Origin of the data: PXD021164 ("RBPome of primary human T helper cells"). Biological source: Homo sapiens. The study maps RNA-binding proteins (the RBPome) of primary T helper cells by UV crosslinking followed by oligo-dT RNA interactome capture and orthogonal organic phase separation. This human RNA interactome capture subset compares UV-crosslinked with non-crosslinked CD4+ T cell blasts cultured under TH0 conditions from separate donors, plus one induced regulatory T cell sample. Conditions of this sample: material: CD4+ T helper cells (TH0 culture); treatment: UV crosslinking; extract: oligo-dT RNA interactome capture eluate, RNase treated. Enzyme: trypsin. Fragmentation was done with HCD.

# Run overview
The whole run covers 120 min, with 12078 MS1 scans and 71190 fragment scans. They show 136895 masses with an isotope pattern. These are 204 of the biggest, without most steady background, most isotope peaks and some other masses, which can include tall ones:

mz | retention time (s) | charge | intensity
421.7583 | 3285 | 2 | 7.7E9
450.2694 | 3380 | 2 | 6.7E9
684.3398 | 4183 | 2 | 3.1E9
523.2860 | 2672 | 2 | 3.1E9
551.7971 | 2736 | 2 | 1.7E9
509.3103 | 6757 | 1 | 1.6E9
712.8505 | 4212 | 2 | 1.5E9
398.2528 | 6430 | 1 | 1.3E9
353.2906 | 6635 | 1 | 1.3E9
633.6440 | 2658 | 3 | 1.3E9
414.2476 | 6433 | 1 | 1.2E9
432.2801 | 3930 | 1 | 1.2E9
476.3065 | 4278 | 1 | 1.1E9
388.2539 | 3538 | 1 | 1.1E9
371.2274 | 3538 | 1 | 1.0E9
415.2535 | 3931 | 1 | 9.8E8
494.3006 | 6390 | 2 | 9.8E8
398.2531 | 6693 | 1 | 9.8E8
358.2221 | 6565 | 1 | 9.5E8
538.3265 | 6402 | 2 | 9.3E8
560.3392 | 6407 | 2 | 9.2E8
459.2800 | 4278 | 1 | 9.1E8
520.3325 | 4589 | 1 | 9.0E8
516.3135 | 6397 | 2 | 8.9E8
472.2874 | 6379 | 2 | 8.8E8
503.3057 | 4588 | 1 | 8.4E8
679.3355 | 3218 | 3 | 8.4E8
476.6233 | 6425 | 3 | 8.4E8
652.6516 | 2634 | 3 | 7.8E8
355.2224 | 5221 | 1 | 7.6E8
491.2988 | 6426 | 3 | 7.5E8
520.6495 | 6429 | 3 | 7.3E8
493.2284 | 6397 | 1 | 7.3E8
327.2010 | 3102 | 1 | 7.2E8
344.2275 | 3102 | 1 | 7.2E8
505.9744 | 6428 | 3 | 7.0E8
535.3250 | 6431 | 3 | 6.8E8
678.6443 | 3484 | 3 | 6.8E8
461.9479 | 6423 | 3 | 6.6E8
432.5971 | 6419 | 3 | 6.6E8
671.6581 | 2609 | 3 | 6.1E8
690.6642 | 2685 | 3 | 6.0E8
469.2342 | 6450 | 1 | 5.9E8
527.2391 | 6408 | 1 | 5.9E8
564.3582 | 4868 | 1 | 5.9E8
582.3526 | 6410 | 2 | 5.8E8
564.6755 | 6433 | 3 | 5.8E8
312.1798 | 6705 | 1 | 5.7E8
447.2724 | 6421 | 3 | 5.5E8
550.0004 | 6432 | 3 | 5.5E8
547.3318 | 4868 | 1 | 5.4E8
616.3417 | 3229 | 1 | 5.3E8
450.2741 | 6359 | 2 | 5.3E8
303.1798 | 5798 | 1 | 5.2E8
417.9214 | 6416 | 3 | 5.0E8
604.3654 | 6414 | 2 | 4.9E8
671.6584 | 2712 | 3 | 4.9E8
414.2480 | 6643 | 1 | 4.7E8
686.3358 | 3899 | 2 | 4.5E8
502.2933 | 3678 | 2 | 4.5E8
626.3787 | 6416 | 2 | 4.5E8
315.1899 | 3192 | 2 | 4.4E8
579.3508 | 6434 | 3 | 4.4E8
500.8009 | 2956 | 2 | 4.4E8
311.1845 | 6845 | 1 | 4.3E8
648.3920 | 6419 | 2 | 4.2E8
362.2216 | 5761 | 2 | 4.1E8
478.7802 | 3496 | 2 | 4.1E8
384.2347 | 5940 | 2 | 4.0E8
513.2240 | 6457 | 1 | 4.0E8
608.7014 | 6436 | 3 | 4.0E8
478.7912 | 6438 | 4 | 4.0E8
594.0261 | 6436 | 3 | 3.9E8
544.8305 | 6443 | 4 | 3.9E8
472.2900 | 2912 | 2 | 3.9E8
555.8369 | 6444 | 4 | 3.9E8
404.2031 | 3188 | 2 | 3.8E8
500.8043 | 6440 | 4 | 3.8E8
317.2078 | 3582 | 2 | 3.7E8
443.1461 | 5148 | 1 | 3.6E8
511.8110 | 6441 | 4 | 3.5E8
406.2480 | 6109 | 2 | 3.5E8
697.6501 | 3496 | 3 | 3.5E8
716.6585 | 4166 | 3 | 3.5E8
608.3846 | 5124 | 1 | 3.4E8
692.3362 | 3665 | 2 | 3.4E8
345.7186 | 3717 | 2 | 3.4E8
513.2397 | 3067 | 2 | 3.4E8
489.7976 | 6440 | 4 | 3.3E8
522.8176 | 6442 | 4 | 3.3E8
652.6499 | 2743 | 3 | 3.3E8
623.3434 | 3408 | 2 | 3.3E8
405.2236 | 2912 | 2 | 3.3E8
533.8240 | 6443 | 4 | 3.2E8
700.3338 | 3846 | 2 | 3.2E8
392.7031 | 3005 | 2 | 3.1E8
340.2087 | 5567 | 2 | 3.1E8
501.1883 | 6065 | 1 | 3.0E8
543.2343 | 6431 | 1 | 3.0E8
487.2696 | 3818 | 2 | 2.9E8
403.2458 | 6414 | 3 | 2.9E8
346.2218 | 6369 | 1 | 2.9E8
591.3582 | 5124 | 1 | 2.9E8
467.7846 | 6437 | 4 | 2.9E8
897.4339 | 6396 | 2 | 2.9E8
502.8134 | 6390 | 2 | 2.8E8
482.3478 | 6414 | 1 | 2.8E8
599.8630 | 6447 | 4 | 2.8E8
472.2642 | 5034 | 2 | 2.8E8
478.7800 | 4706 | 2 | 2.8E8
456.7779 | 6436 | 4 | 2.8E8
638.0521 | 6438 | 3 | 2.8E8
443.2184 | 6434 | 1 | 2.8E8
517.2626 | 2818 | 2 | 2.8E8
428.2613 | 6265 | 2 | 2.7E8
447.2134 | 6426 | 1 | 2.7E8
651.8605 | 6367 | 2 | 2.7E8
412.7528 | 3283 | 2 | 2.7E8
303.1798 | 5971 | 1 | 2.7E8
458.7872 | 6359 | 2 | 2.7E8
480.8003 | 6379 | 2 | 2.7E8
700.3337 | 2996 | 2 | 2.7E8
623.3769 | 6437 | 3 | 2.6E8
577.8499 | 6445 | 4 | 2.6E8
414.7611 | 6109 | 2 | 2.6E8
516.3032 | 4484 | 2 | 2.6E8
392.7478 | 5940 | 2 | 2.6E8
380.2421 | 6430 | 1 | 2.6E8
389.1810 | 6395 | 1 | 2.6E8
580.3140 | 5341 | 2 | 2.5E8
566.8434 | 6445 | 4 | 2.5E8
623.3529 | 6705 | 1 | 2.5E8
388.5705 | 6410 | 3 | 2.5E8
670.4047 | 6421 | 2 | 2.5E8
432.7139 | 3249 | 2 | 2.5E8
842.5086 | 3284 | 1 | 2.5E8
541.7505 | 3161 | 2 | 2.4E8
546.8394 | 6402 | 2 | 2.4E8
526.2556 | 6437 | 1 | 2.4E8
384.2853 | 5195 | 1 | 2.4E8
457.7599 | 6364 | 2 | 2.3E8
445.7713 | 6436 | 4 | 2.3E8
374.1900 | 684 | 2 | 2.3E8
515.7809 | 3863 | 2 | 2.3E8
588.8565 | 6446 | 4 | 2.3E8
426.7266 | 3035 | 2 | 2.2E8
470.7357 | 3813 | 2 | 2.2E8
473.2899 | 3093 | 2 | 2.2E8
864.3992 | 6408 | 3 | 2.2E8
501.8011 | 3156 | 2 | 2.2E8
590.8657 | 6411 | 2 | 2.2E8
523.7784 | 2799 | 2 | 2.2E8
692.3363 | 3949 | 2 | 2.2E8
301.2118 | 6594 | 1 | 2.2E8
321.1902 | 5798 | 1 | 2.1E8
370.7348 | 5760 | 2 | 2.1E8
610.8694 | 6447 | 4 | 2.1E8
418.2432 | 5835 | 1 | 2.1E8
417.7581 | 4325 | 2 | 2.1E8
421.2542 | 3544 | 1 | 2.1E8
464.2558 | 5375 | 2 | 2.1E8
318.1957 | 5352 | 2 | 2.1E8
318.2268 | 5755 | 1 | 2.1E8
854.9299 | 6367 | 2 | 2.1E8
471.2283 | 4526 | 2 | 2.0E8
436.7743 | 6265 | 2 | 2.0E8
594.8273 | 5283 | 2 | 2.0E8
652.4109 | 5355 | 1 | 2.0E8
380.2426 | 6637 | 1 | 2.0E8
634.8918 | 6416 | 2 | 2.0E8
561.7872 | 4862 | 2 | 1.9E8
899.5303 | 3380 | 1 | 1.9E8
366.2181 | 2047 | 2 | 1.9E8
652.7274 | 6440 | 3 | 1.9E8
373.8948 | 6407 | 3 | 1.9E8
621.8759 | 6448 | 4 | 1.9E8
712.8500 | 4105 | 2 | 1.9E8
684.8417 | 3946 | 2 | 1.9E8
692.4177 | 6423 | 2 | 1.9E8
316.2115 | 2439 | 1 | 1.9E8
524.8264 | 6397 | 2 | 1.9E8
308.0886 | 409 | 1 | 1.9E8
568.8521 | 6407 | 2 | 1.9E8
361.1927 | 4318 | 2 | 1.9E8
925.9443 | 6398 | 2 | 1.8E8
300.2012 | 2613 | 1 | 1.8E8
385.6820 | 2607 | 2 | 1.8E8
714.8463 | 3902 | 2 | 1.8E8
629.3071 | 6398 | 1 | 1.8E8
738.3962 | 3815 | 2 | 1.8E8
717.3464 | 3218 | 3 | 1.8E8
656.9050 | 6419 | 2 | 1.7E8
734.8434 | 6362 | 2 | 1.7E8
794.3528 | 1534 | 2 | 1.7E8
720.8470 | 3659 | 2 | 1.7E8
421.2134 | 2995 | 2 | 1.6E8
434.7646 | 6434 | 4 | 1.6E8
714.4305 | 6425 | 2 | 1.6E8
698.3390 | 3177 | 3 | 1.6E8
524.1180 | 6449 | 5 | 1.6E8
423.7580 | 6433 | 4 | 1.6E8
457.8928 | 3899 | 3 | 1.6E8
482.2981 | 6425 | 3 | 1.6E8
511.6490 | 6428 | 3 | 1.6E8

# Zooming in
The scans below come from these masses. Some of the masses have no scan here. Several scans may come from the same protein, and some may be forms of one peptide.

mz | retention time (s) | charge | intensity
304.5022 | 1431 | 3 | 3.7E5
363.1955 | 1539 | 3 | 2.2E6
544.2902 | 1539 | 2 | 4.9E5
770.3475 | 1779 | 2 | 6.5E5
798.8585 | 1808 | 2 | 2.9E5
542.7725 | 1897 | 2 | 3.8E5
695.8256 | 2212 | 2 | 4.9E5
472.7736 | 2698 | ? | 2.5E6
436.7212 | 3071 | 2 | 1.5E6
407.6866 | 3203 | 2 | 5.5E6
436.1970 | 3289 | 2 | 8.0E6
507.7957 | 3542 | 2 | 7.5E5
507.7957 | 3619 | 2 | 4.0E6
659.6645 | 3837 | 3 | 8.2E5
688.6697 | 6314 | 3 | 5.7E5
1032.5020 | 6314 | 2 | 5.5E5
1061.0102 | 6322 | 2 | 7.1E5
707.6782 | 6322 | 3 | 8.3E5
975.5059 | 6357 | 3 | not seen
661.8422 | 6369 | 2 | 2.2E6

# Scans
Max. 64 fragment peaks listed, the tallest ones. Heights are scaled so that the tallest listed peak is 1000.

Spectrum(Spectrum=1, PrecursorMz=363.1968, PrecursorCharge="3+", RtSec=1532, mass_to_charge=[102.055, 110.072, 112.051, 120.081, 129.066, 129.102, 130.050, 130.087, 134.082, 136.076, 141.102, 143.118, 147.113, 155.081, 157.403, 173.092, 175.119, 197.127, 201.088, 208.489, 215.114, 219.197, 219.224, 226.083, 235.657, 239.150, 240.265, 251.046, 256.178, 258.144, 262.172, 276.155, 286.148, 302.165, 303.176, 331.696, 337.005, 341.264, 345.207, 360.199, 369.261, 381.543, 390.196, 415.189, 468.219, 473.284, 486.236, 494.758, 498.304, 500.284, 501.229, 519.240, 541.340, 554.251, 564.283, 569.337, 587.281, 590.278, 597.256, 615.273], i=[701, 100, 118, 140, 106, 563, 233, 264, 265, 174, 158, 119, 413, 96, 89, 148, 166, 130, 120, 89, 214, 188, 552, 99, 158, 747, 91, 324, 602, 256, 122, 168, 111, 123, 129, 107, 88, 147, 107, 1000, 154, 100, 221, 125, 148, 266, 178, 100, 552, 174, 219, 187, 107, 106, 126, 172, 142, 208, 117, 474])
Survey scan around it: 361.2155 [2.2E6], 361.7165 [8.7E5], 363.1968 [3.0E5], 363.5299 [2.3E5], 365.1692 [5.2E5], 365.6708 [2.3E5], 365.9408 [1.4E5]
Rank 1: VRIEAENEK [near certain, 99%]
Fragment ions:
  102.055 E immonium
  120.081 b2-NH3(2+)
  129.102 y1-H2O
  130.087 y1-NH3
  147.113 y1
  239.150 b2-NH3
  256.178 b2
  258.144 y2-H2O
  276.155 y2
  341.264 a3
  369.261 b3
  390.196 y3
  494.758 y8(2+)
  498.304 b4
  501.229 y4-H2O
  519.240 y4
  569.337 b5
  590.278 y5

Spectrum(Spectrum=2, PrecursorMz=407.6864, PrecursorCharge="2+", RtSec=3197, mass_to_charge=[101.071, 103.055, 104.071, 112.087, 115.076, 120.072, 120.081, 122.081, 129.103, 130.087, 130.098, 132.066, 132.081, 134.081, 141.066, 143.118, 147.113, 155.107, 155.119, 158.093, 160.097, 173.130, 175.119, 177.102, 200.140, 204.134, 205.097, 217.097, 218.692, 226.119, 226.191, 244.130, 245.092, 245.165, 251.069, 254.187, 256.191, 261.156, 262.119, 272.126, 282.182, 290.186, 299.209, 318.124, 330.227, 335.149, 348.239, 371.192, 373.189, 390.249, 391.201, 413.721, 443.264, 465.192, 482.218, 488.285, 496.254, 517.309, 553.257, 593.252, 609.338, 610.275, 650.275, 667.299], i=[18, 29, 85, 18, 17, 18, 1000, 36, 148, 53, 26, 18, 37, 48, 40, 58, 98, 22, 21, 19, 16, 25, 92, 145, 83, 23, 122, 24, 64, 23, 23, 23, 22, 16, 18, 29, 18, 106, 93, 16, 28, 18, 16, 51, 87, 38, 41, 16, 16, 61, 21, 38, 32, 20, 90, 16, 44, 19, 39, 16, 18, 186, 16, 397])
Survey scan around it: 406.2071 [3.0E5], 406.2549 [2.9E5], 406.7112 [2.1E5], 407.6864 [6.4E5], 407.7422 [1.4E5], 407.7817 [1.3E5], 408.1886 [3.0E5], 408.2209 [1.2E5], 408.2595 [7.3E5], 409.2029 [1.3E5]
Rank 1: FGGAFC(+57.02)R [near certain, 99%]
Fragment ions:
  112.087 R-NH3 immonium
  120.081 F immonium
  158.093 y1-NH3
  175.119 y1
  177.102 a2
  205.097 b2
  262.119 b3
  318.124 y2-NH3
  335.149 y2
  465.192 y3-NH3
  482.218 y3
  553.257 y4
  593.252 y5-NH3
  610.275 y5
  650.275 y6-NH3
  667.299 y6

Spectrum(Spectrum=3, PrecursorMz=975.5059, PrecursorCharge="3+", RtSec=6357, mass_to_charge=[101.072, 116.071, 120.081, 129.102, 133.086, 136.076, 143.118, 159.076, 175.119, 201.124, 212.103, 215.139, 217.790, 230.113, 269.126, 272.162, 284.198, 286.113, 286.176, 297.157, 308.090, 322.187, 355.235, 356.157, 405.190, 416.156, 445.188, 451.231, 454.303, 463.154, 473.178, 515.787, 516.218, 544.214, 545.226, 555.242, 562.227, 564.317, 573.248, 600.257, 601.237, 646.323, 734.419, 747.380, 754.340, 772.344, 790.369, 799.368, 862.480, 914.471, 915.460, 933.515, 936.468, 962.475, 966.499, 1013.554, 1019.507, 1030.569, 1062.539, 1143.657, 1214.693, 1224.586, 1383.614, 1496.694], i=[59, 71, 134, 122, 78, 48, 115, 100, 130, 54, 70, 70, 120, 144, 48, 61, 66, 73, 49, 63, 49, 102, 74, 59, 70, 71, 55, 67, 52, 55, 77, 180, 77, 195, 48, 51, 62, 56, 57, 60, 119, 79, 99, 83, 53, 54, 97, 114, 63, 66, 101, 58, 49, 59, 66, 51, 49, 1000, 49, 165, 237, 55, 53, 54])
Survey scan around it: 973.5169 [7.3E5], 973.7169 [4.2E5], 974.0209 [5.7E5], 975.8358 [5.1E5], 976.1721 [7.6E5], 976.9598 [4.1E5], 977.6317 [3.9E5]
Rank 1: (+57.02)-GGGGFGAGPGPGGLQSGQTIALPAQGLIEFR [long shot, 30%]
Fragment ions:
  101.072 Q immonium
  120.081 F immonium
  175.119 y1
  212.103 int. GPG
  215.139 int. TI
  230.113 int. QT
  269.126 int. GPGG
  284.198 int. GLI
  286.113 b4
  286.176 int. TIA
  297.157 int. PAQ
  322.187 y2
  451.231 y3
  515.787 y9(2+)
  564.317 y4
  600.257 b8-H2O
  734.419 y6
  772.344 b10
  862.480 y7
  933.515 y8
  1013.554 y9-NH3
  1030.569 y9
  1143.657 y10
  1214.693 y11
  1224.586 b15
  1496.694 b18

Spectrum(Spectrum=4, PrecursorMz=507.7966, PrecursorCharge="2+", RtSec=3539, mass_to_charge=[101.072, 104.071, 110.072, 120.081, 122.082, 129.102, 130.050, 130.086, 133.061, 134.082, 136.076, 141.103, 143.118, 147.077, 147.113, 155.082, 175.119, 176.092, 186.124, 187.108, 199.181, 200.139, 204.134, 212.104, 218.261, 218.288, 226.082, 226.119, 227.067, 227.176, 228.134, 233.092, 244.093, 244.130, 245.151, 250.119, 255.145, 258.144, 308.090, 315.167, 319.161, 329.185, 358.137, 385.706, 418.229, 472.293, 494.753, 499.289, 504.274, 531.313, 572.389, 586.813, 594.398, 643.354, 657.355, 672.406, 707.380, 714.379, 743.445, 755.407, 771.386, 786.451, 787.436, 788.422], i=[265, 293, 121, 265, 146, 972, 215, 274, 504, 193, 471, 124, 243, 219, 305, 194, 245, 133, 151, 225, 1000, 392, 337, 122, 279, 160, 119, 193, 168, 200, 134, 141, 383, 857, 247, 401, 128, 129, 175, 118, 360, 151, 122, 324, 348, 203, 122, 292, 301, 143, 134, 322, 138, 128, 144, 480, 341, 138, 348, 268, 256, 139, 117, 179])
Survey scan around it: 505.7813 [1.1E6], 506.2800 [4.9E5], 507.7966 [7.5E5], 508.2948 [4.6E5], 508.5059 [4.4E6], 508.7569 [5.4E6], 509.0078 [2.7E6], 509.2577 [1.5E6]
Rank 1: LIQEIVD(+57.02)K [likely, 75%]
Fragment ions:
  101.072 Q immonium
  129.102 y1-H2O
  130.086 y1-NH3
  147.113 y1
  199.181 a2
  227.176 b2
  319.161 y2
  385.706 y6-H2O(2+)
  418.229 y3
  531.313 y4
  771.386 y6-NH3
  788.422 y6

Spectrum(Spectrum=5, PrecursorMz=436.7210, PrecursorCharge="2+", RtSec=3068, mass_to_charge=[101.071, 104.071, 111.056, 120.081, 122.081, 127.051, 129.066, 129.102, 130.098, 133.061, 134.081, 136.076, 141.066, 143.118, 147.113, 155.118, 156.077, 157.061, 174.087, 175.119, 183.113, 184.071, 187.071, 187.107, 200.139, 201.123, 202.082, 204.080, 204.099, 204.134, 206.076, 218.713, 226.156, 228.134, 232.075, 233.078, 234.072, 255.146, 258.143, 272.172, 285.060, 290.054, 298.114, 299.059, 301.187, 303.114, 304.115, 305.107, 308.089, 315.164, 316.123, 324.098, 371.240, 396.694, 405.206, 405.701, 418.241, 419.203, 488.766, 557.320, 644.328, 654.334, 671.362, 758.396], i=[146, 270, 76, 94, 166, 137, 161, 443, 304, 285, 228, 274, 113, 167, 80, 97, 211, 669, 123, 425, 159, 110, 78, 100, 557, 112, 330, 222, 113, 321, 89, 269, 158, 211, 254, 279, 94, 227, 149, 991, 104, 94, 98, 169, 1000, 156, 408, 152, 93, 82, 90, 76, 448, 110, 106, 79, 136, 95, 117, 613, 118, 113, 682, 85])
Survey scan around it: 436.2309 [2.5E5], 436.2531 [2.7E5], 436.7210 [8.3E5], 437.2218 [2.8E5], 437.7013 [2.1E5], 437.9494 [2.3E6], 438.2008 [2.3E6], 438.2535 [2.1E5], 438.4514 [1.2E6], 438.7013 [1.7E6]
Rank 1: (+57.02)-GSNWVPR [very likely, 90%]
Fragment ions:
  174.087 a2
  175.119 y1
  184.071 b2-H2O
  202.082 b2
  255.146 y2-NH3
  272.172 y2
  298.114 b3-H2O
  316.123 b3
  371.240 y3
  557.320 y4
  654.334 y5-NH3
  671.362 y5
  758.396 y6

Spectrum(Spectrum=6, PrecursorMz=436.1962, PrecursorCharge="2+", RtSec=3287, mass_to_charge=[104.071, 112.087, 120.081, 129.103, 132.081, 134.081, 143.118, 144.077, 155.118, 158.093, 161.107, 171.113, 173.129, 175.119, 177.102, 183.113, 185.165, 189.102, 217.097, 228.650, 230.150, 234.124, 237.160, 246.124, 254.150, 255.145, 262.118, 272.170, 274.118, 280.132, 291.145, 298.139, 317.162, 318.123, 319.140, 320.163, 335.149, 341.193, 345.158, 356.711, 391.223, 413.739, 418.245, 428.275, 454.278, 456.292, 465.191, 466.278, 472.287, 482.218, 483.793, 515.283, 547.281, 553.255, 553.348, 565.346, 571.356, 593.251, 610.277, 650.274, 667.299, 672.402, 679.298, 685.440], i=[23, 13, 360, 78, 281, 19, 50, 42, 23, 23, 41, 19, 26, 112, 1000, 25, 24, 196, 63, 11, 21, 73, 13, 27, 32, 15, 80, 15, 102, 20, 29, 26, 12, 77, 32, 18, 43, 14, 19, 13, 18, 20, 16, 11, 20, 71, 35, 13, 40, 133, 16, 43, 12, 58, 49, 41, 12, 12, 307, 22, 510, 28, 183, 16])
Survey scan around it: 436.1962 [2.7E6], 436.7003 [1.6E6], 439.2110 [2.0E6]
Compared with scan 2, this peptide measures about 57.02 Da heavier. Recurring here: scan 2's y1, y2, y3, y4, y5 and y6. Shifted by that mass: scan 2's b2 to 262.118, b3 to 319.140.
Rank 1: (+57.02)-FGGAFC(+57.02)R [very likely, 85%]
Fragment ions:
  112.087 R-NH3 immonium
  120.081 F immonium
  158.093 y1-NH3
  175.119 y1
  177.102 a1
  234.124 a2
  262.118 b2
  291.145 a3
  318.123 y2-NH3
  319.140 b3
  335.149 y2
  465.191 y3-NH3
  482.218 y3
  553.255 y4
  593.251 y5-NH3
  610.277 y5
  650.274 y6-NH3
  667.299 y6

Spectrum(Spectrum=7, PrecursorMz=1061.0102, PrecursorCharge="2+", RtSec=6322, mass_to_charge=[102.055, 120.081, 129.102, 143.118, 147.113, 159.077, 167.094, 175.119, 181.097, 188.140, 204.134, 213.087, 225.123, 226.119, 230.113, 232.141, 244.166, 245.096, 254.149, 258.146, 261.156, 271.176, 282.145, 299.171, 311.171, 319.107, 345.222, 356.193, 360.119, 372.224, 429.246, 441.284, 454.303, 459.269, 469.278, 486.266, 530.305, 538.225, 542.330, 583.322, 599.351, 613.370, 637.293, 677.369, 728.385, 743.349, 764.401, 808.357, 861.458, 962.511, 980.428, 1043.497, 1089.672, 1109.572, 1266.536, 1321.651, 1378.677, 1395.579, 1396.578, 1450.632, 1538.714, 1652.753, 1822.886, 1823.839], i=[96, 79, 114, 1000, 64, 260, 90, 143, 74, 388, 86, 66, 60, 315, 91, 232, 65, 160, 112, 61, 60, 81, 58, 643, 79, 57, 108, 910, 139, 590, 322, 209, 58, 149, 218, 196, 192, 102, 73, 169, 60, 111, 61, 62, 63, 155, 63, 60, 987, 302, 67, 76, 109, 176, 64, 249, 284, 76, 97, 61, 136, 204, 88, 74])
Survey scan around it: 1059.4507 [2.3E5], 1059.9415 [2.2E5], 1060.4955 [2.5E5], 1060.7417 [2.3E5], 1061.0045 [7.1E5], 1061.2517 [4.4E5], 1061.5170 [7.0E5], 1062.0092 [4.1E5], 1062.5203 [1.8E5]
Rank 1: (+57.02)-LQGINC(+57.02)GPDFTPSFANLGR [likely, 75%]
Fragment ions:
  120.081 F immonium
  143.118 a1
  175.119 y1
  213.087 int. PD
  232.141 y2
  271.176 a2
  282.145 b2-NH3
  299.171 b2
  345.222 y3
  356.193 b3
  441.284 a4
  459.269 y4
  469.278 b4
  530.305 y5
  583.322 b5
  677.369 y6
  743.349 b6
  764.401 y7
  861.458 y8
  962.511 y9
  1109.572 y10
  1321.651 y12
  1378.677 y13
  1538.714 y14
  1652.753 y15

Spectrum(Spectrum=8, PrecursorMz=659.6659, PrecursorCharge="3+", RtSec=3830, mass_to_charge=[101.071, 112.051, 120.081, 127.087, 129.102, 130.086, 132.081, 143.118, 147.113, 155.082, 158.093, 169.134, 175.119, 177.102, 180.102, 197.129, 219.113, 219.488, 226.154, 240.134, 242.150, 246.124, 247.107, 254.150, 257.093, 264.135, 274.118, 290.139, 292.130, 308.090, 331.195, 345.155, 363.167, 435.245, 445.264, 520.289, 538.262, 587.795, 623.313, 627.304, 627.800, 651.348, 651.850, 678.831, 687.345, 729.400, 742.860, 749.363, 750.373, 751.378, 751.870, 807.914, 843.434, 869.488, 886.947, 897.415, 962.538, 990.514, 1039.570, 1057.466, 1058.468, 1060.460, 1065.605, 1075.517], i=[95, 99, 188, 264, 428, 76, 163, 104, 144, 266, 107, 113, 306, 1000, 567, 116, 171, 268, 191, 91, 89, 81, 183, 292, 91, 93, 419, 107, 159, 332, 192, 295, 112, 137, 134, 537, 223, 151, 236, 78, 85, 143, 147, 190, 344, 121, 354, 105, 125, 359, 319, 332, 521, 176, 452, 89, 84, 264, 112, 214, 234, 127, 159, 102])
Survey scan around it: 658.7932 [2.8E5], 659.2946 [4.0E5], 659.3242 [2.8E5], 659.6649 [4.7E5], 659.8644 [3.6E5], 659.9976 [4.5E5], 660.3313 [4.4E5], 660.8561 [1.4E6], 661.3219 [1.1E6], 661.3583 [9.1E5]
Rank 1: (+57.02)-FSALQQAVPTESTDNRR [very likely, 85%]
Fragment ions:
  101.071 Q immonium
  120.081 F immonium
  158.093 y1-NH3
  169.134 int. VP-CO
  175.119 y1
  177.102 a1
  197.129 int. VP
  242.150 int. LQ
  264.135 a2
  274.118 b2-H2O
  292.130 b2
  345.155 b3-H2O
  363.167 b3
  445.264 y3
  538.262 y9(2+)
  587.795 y10(2+)
  623.313 y11(2+)
  678.831 y12-NH3(2+)
  687.345 y12(2+)
  742.860 y13-NH3(2+)
  751.378 y13(2+)
  807.914 y14(2+)
  843.434 y15(2+)
  886.947 y16(2+)
  1075.517 y9

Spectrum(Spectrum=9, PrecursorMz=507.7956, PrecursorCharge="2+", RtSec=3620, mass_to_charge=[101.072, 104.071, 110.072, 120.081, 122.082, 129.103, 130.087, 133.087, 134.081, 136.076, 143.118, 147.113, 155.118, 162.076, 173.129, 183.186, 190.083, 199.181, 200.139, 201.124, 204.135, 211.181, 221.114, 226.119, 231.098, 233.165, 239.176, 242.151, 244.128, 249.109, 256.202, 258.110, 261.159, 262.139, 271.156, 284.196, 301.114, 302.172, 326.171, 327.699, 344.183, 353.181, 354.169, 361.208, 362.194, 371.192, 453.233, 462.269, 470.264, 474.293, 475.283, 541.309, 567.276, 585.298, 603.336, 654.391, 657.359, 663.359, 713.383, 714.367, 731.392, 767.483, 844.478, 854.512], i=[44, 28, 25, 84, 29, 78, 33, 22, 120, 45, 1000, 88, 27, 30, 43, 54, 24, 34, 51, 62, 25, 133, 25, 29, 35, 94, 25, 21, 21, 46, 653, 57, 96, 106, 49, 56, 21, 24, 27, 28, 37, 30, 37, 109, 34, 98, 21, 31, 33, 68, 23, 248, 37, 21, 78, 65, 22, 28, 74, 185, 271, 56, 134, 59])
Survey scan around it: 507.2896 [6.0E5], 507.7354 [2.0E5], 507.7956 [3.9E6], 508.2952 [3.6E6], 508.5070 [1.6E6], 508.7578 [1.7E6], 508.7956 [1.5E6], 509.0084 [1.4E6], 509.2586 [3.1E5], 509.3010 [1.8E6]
Rank 1: (+57.02)-LIQEIVDK [very likely, 90%]
Fragment ions:
  101.072 Q immonium
  129.103 y1-H2O
  130.087 y1-NH3
  143.118 a1
  147.113 y1
  242.151 int. IQ
  244.128 y2-H2O
  256.202 a2
  258.110 int. QE
  262.139 y2
  284.196 b2
  302.172 y5(2+)
  344.183 y3-NH3
  353.181 int. IQE-H2O
  361.208 y3
  371.192 int. IQE
  470.264 int. QEIV
  474.293 y4
  603.336 y5
  654.391 b5
  713.383 y6-H2O
  714.367 y6-NH3
  731.392 y6
  844.478 y7

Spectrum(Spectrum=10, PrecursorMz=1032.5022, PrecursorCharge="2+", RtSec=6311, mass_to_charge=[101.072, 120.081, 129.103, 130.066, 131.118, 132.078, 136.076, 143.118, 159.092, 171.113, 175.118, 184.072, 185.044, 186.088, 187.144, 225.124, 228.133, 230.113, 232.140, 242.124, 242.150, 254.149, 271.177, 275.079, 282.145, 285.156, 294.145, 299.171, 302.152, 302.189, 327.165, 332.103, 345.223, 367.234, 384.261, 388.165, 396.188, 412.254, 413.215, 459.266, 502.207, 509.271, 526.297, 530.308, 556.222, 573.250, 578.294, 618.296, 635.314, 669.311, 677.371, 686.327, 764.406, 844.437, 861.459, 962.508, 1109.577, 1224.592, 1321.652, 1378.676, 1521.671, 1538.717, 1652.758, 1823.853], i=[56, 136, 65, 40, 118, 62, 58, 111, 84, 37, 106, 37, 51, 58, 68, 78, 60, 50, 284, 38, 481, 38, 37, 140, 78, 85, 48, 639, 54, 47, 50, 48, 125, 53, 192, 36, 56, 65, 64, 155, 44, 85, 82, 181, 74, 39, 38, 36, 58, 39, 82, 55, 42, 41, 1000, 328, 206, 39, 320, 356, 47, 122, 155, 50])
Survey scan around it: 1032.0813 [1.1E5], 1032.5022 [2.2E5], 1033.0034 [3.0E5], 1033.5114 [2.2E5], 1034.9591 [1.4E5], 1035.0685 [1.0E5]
Rank 1: LQGINC(+57.02)GPDFTPSFANLGR [near certain, 99%]
Fragment ions:
  101.072 Q immonium
  120.081 F immonium
  143.118 int. GI-CO
  171.113 int. GI
  175.118 y1
  186.088 int. QG
  225.124 b2-NH3
  228.133 int. IN
  232.140 y2
  242.150 b2
  271.177 a3
  275.079 int. NC(+57.02)
  282.145 b3-NH3
  285.156 int. GIN
  299.171 b3
  332.103 int. NC(+57.02)G
  345.223 y3
  384.261 a4
  388.165 int. INC(+57.02)
  412.254 b4
  413.215 int. QGIN
  459.266 y4
  509.271 b5-NH3
  526.297 b5
  530.308 y5
  669.311 b6-NH3
  677.371 y6
  686.327 b6
  764.406 y7
  844.437 y8-NH3
  861.459 y8
  962.508 y9
  1109.577 y10
  1224.592 y11
  1321.652 y12
  1378.676 y13
  1521.671 y14-NH3
  1538.717 y14
  1652.758 y15

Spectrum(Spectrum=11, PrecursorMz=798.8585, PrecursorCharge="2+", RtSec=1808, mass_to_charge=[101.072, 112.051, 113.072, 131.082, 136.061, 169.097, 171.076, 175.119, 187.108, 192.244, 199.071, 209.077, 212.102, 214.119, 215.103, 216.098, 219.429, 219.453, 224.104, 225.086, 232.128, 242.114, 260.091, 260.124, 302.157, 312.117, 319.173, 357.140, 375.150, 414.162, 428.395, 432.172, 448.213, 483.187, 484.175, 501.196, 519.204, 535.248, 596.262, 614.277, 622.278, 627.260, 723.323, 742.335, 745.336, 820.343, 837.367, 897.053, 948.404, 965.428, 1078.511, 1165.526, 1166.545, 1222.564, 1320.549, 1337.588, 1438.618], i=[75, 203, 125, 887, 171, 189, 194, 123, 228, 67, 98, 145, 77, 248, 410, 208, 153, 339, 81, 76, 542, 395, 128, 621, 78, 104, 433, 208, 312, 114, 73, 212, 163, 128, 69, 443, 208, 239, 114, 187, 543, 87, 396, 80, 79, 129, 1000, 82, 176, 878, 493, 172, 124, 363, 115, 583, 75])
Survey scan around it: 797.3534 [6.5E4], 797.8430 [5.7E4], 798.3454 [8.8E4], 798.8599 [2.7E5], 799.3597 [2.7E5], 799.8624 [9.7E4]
Rank 1: (+57.02)-TTDGSLQNTSSEGSR [likely, 65%]
Fragment ions:
  101.072 Q immonium
  131.082 a1
  175.119 y1
  216.098 int. NT
  232.128 a2
  242.114 b2-H2O
  260.124 b2
  319.173 y3
  357.140 b3-H2O
  375.150 b3
  414.162 b4-H2O
  432.172 b4
  448.213 y4
  501.196 b5-H2O
  519.204 b5
  535.248 y5
  614.277 b6-H2O
  622.278 y6
  723.323 y7
  742.335 b7-H2O
  820.343 y8-NH3
  837.367 y8
  948.404 y9-NH3
  965.428 y9
  1078.511 y10
  1222.564 y12
  1337.588 y13

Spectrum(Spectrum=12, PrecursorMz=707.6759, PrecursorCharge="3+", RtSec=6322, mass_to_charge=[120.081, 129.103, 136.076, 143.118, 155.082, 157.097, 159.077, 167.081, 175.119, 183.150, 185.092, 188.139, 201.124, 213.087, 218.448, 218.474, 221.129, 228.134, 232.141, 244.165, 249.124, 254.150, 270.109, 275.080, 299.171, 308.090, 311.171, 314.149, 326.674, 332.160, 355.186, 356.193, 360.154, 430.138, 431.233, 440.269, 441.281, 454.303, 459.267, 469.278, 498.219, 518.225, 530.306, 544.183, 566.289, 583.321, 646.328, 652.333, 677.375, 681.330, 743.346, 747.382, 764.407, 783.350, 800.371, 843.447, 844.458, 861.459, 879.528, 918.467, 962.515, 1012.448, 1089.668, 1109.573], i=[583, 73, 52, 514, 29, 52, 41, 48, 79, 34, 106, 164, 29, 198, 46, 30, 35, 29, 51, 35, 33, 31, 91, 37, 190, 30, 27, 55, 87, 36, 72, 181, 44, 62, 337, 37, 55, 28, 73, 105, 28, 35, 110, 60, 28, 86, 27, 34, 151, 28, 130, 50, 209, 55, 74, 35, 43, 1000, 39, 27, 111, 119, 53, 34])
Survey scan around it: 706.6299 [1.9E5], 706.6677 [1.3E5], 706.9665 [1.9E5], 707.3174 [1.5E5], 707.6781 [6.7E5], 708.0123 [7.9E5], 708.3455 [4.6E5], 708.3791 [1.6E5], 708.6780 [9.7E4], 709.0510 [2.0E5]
Compared with scan 10, the neutral mass is about 57.02 Da heavier. The peaks in common include that scan's y2, y4, y5, y6, y7, y8, y9 and y10. Shifted by that mass: that scan's b2 to 299.171, b3 to 356.193, b4 to 469.278, b5 to 583.321, b6 to 743.346.
Rank 1: (+57.02)-LQGINC(+57.02)GPDFTPSFANLGR [likely, 70%]
Fragment ions:
  120.081 F immonium
  143.118 a1
  155.082 int. GP
  157.097 int. PS-CO
  167.081 int. PS-H2O
  175.119 y1
  185.092 int. PS
  213.087 int. PD
  221.129 int. FT-CO
  228.134 int. IN
  232.141 y2
  249.124 int. FT
  270.109 int. GPD
  275.080 int. NC(+57.02)
  299.171 b2
  314.149 int. PSF-H2O
  332.160 int. PSF
  356.193 b3
  360.154 int. PDF
  430.138 int. C(+57.02)GPD
  431.233 y8(2+)
  441.281 a4
  459.267 y4
  469.278 b4
  530.306 y5
  566.289 b5-NH3
  583.321 b5
  652.333 y12-H2O(2+)
  677.375 y6
  681.330 y13-NH3(2+)
  743.346 b6
  747.382 y7-NH3
  764.407 y7
  783.350 b7-NH3
  800.371 b7
  843.447 y8-H2O
  861.459 y8
  962.515 y9
  1012.448 b9
  1109.573 y10

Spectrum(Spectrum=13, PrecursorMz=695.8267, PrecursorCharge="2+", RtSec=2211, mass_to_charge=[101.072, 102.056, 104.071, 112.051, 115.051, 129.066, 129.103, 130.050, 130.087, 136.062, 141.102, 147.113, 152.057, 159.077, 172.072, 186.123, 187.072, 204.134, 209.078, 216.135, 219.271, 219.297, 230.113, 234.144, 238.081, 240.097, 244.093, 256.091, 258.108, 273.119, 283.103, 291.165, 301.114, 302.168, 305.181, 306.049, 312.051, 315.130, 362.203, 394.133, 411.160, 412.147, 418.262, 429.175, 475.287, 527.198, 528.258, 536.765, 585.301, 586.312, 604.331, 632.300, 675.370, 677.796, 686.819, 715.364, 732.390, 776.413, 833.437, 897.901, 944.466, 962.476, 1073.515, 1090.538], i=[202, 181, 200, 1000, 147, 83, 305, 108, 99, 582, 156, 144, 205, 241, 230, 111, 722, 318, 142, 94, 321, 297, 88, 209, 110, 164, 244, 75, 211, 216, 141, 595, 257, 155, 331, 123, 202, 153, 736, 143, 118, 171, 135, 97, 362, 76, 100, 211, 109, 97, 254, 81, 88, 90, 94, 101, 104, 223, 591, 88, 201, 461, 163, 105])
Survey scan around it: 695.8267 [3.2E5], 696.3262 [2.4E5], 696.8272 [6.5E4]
Rank 1: GGGEQETQE(+57.02)LASK [likely, 65%]
Fragment ions:
  101.072 Q immonium
  102.056 E immonium
  115.051 b2
  129.103 y1-H2O
  130.087 y1-NH3
  147.113 y1
  172.072 b3
  216.135 y2-H2O
  234.144 y2
  244.093 int. GGE
  273.119 a4
  283.103 b4-H2O
  301.114 b4
  305.181 y3
  315.130 int. GEQ
  411.160 b5-H2O
  412.147 b5-NH3
  418.262 y4
  429.175 b5
  536.765 y9-H2O(2+)
  586.312 y5-H2O
  604.331 y5
  686.819 p-H2O(2+)
  715.364 y6-NH3
  732.390 y6
  833.437 y7
  944.466 y8-H2O
  962.476 y8
  1073.515 y9-NH3
  1090.538 y9

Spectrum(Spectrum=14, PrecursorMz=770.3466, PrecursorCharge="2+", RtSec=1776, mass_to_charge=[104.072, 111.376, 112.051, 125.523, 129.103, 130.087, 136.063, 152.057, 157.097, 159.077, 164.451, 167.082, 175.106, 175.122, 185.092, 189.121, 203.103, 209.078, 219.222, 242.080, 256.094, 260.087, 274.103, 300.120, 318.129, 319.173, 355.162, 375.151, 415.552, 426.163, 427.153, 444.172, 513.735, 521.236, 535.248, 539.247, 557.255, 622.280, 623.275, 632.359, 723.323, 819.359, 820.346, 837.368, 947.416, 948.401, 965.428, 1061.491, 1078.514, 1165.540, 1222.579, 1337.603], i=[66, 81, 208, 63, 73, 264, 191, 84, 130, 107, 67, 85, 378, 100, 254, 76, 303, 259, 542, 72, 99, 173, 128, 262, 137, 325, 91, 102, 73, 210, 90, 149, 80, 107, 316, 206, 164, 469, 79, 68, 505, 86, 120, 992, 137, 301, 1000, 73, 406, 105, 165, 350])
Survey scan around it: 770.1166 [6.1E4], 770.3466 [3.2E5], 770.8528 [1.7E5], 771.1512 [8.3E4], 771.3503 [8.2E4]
Rank 1: TTDGSLQNTSSEGSR [near certain, 99%]
Fragment ions:
  175.106 a2
  175.122 y1
  185.092 b2-H2O
  203.103 b2
  242.080 int. DGS-H2O
  256.094 int. TDG-H2O
  260.087 int. DGS
  274.103 int. TDG
  300.120 b3-H2O
  318.129 b3
  319.173 y3
  375.151 b4
  444.172 b5-H2O
  535.248 y5
  557.255 b6-H2O
  622.280 y6
  723.323 y7
  819.359 y8-H2O
  820.346 y8-NH3
  837.368 y8
  947.416 y9-H2O
  948.401 y9-NH3
  965.428 y9
  1061.491 y10-NH3
  1078.514 y10
  1165.540 y11
  1222.579 y12
  1337.603 y13

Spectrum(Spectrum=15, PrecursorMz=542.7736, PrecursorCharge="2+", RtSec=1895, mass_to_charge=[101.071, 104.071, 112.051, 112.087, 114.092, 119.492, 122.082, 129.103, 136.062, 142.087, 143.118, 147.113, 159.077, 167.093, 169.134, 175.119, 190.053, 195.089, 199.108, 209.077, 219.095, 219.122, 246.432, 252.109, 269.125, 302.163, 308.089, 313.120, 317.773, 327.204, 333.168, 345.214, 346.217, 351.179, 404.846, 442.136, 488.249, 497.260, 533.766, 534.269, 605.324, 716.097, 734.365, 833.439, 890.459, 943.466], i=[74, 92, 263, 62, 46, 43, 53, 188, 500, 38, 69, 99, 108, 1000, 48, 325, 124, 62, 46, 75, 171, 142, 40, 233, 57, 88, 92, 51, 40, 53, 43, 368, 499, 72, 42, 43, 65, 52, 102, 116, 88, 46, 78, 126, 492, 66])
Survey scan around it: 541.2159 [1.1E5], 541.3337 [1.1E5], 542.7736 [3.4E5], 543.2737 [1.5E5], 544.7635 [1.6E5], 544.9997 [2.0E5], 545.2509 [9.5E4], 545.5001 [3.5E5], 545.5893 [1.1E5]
Rank 1: H(+57.02)GVESTLER [likely, 75%]; else (+57.02)-HGVESTLER [long shot, 10%]
Fragment ions for the leading candidate:
  112.087 R-NH3 immonium
  167.093 a1
  175.119 y1
  252.109 b2
  333.168 b3-H2O
  351.179 b3
  533.766 p-H2O(2+)
  534.269 p-H2O(2+) iso1
  605.324 y5
  734.365 y6
  833.439 y7
  890.459 y8

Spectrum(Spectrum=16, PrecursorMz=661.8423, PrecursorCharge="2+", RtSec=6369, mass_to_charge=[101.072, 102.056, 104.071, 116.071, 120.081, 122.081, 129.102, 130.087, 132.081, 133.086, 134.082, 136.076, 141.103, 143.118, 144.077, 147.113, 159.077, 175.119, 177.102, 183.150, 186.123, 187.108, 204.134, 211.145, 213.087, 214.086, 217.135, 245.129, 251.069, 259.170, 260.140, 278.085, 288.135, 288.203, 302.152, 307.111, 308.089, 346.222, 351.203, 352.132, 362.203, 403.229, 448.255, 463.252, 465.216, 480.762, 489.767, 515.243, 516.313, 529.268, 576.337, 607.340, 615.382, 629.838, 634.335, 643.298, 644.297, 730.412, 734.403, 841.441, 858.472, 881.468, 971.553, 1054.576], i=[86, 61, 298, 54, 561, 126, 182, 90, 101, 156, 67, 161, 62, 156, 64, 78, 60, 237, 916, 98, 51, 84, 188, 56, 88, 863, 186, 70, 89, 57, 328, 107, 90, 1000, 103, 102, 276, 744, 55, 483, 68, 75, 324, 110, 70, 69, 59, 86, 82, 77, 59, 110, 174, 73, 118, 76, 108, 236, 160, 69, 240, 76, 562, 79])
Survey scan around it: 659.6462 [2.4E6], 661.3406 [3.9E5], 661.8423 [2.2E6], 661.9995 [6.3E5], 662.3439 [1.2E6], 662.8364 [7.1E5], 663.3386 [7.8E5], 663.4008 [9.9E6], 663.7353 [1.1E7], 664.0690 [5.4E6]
Rank 1: (+57.02)-FM(+15.99)LQDVLDLR [very likely, 85%]
Fragment ions:
  101.072 Q immonium
  120.081 F immonium
  175.119 y1
  177.102 a1
  288.135 b2-CH4SO
  288.203 y2
  352.132 b2
  403.229 y3
  465.216 b3
  516.313 y4
  615.382 y5
  629.838 p-CH4SO(2+)
  730.412 y6
  841.441 y7-NH3
  858.472 y7
  971.553 y8

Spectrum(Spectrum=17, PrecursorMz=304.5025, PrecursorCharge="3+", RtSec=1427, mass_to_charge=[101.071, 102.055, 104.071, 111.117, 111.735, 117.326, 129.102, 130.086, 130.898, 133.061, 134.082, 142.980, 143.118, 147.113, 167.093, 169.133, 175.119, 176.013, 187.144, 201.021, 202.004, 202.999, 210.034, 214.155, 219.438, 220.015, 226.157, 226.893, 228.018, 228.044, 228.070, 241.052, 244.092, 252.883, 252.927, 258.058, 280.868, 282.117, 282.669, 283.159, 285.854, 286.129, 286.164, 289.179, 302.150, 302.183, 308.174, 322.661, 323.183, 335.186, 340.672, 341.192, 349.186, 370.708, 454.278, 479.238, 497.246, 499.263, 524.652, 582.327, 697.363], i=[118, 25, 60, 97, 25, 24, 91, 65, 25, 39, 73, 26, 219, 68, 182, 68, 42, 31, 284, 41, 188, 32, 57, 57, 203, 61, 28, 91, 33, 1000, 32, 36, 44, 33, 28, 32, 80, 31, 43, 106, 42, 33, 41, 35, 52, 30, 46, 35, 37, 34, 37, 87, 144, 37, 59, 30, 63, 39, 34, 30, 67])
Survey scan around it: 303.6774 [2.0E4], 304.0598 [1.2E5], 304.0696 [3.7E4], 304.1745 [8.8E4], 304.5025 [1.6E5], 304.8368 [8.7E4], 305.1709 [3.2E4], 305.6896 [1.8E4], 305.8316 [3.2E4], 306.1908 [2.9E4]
Rank 1: TIDQIH(+57.02)K [very likely, 90%]
Fragment ions:
  101.071 Q immonium
  129.102 y1-H2O
  130.086 y1-NH3
  147.113 y1
  187.144 a2
  283.159 y4-NH3(2+)
  323.183 y2-H2O
  340.672 y5-NH3(2+)
  341.192 y2
  349.186 y5(2+)
  454.278 y3
  582.327 y4
  697.363 y5

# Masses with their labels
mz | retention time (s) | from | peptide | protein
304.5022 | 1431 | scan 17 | TIDQIH(+57.02)K | EIF4G1
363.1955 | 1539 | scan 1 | VRIEAENEK | FMR1
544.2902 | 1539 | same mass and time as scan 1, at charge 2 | VRIEAENEK | FMR1
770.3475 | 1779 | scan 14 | TTDGSLQNTSSEGSR | a variant or close relative of FMR1
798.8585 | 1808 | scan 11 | (+57.02)-TTDGSLQNTSSEGSR (uncertain) | a variant or close relative of FMR1, if the peptide is right
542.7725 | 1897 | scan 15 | H(+57.02)GVESTLER (site uncertain) | EIF4G1
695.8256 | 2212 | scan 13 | GGGEQETQE(+57.02)LASK (uncertain) | PURB, if the peptide is right
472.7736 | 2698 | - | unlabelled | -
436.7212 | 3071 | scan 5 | (+57.02)-GSNWVPR | EIF4G1
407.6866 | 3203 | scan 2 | FGGAFC(+57.02)R | PURB
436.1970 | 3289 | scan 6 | (+57.02)-FGGAFC(+57.02)R | PURB
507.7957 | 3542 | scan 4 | LIQEIVD(+57.02)K (uncertain) | FMR1, if the peptide is right
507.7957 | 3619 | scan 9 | (+57.02)-LIQEIVDK | FMR1
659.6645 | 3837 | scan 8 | (+57.02)-FSALQQAVPTESTDNRR | EIF4G1
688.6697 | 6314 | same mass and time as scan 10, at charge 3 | LQGINC(+57.02)GPDFTPSFANLGR | EIF4G1
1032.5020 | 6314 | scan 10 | LQGINC(+57.02)GPDFTPSFANLGR | EIF4G1
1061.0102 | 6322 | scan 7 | (+57.02)-LQGINC(+57.02)GPDFTPSFANLGR (uncertain) | EIF4G1, if the peptide is right
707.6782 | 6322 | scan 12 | (+57.02)-LQGINC(+57.02)GPDFTPSFANLGR (uncertain) | EIF4G1, if the peptide is right
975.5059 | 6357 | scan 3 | (+57.02)-GGGGFGAGPGPGGLQSGQTIALPAQGLIEFR (only a guess) | PURB, if the peptide is right
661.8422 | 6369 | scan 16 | (+57.02)-FM(+15.99)LQDVLDLR | EIF4G1 (or a close relative)

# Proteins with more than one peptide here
- Scans 1, 9 and 14: 3 peptides of Fragile X messenger ribonucleoprotein 1 (FMR1, Q06787) or of its close relatives. Scans 4 and 11 may belong here too.
- Scans 5, 8, 10, 15, 16 and 17: 6 peptides of Eukaryotic translation initiation factor 4 gamma 1 (EIF4G1, Q04637). These scans cover residues 657-675, 977-993, 1001-1007, 1123-1139 and 1281-1289 of its 1599 residues. 1 of the peptides could also come from a close relative. Scans 7 and 12 may belong here too.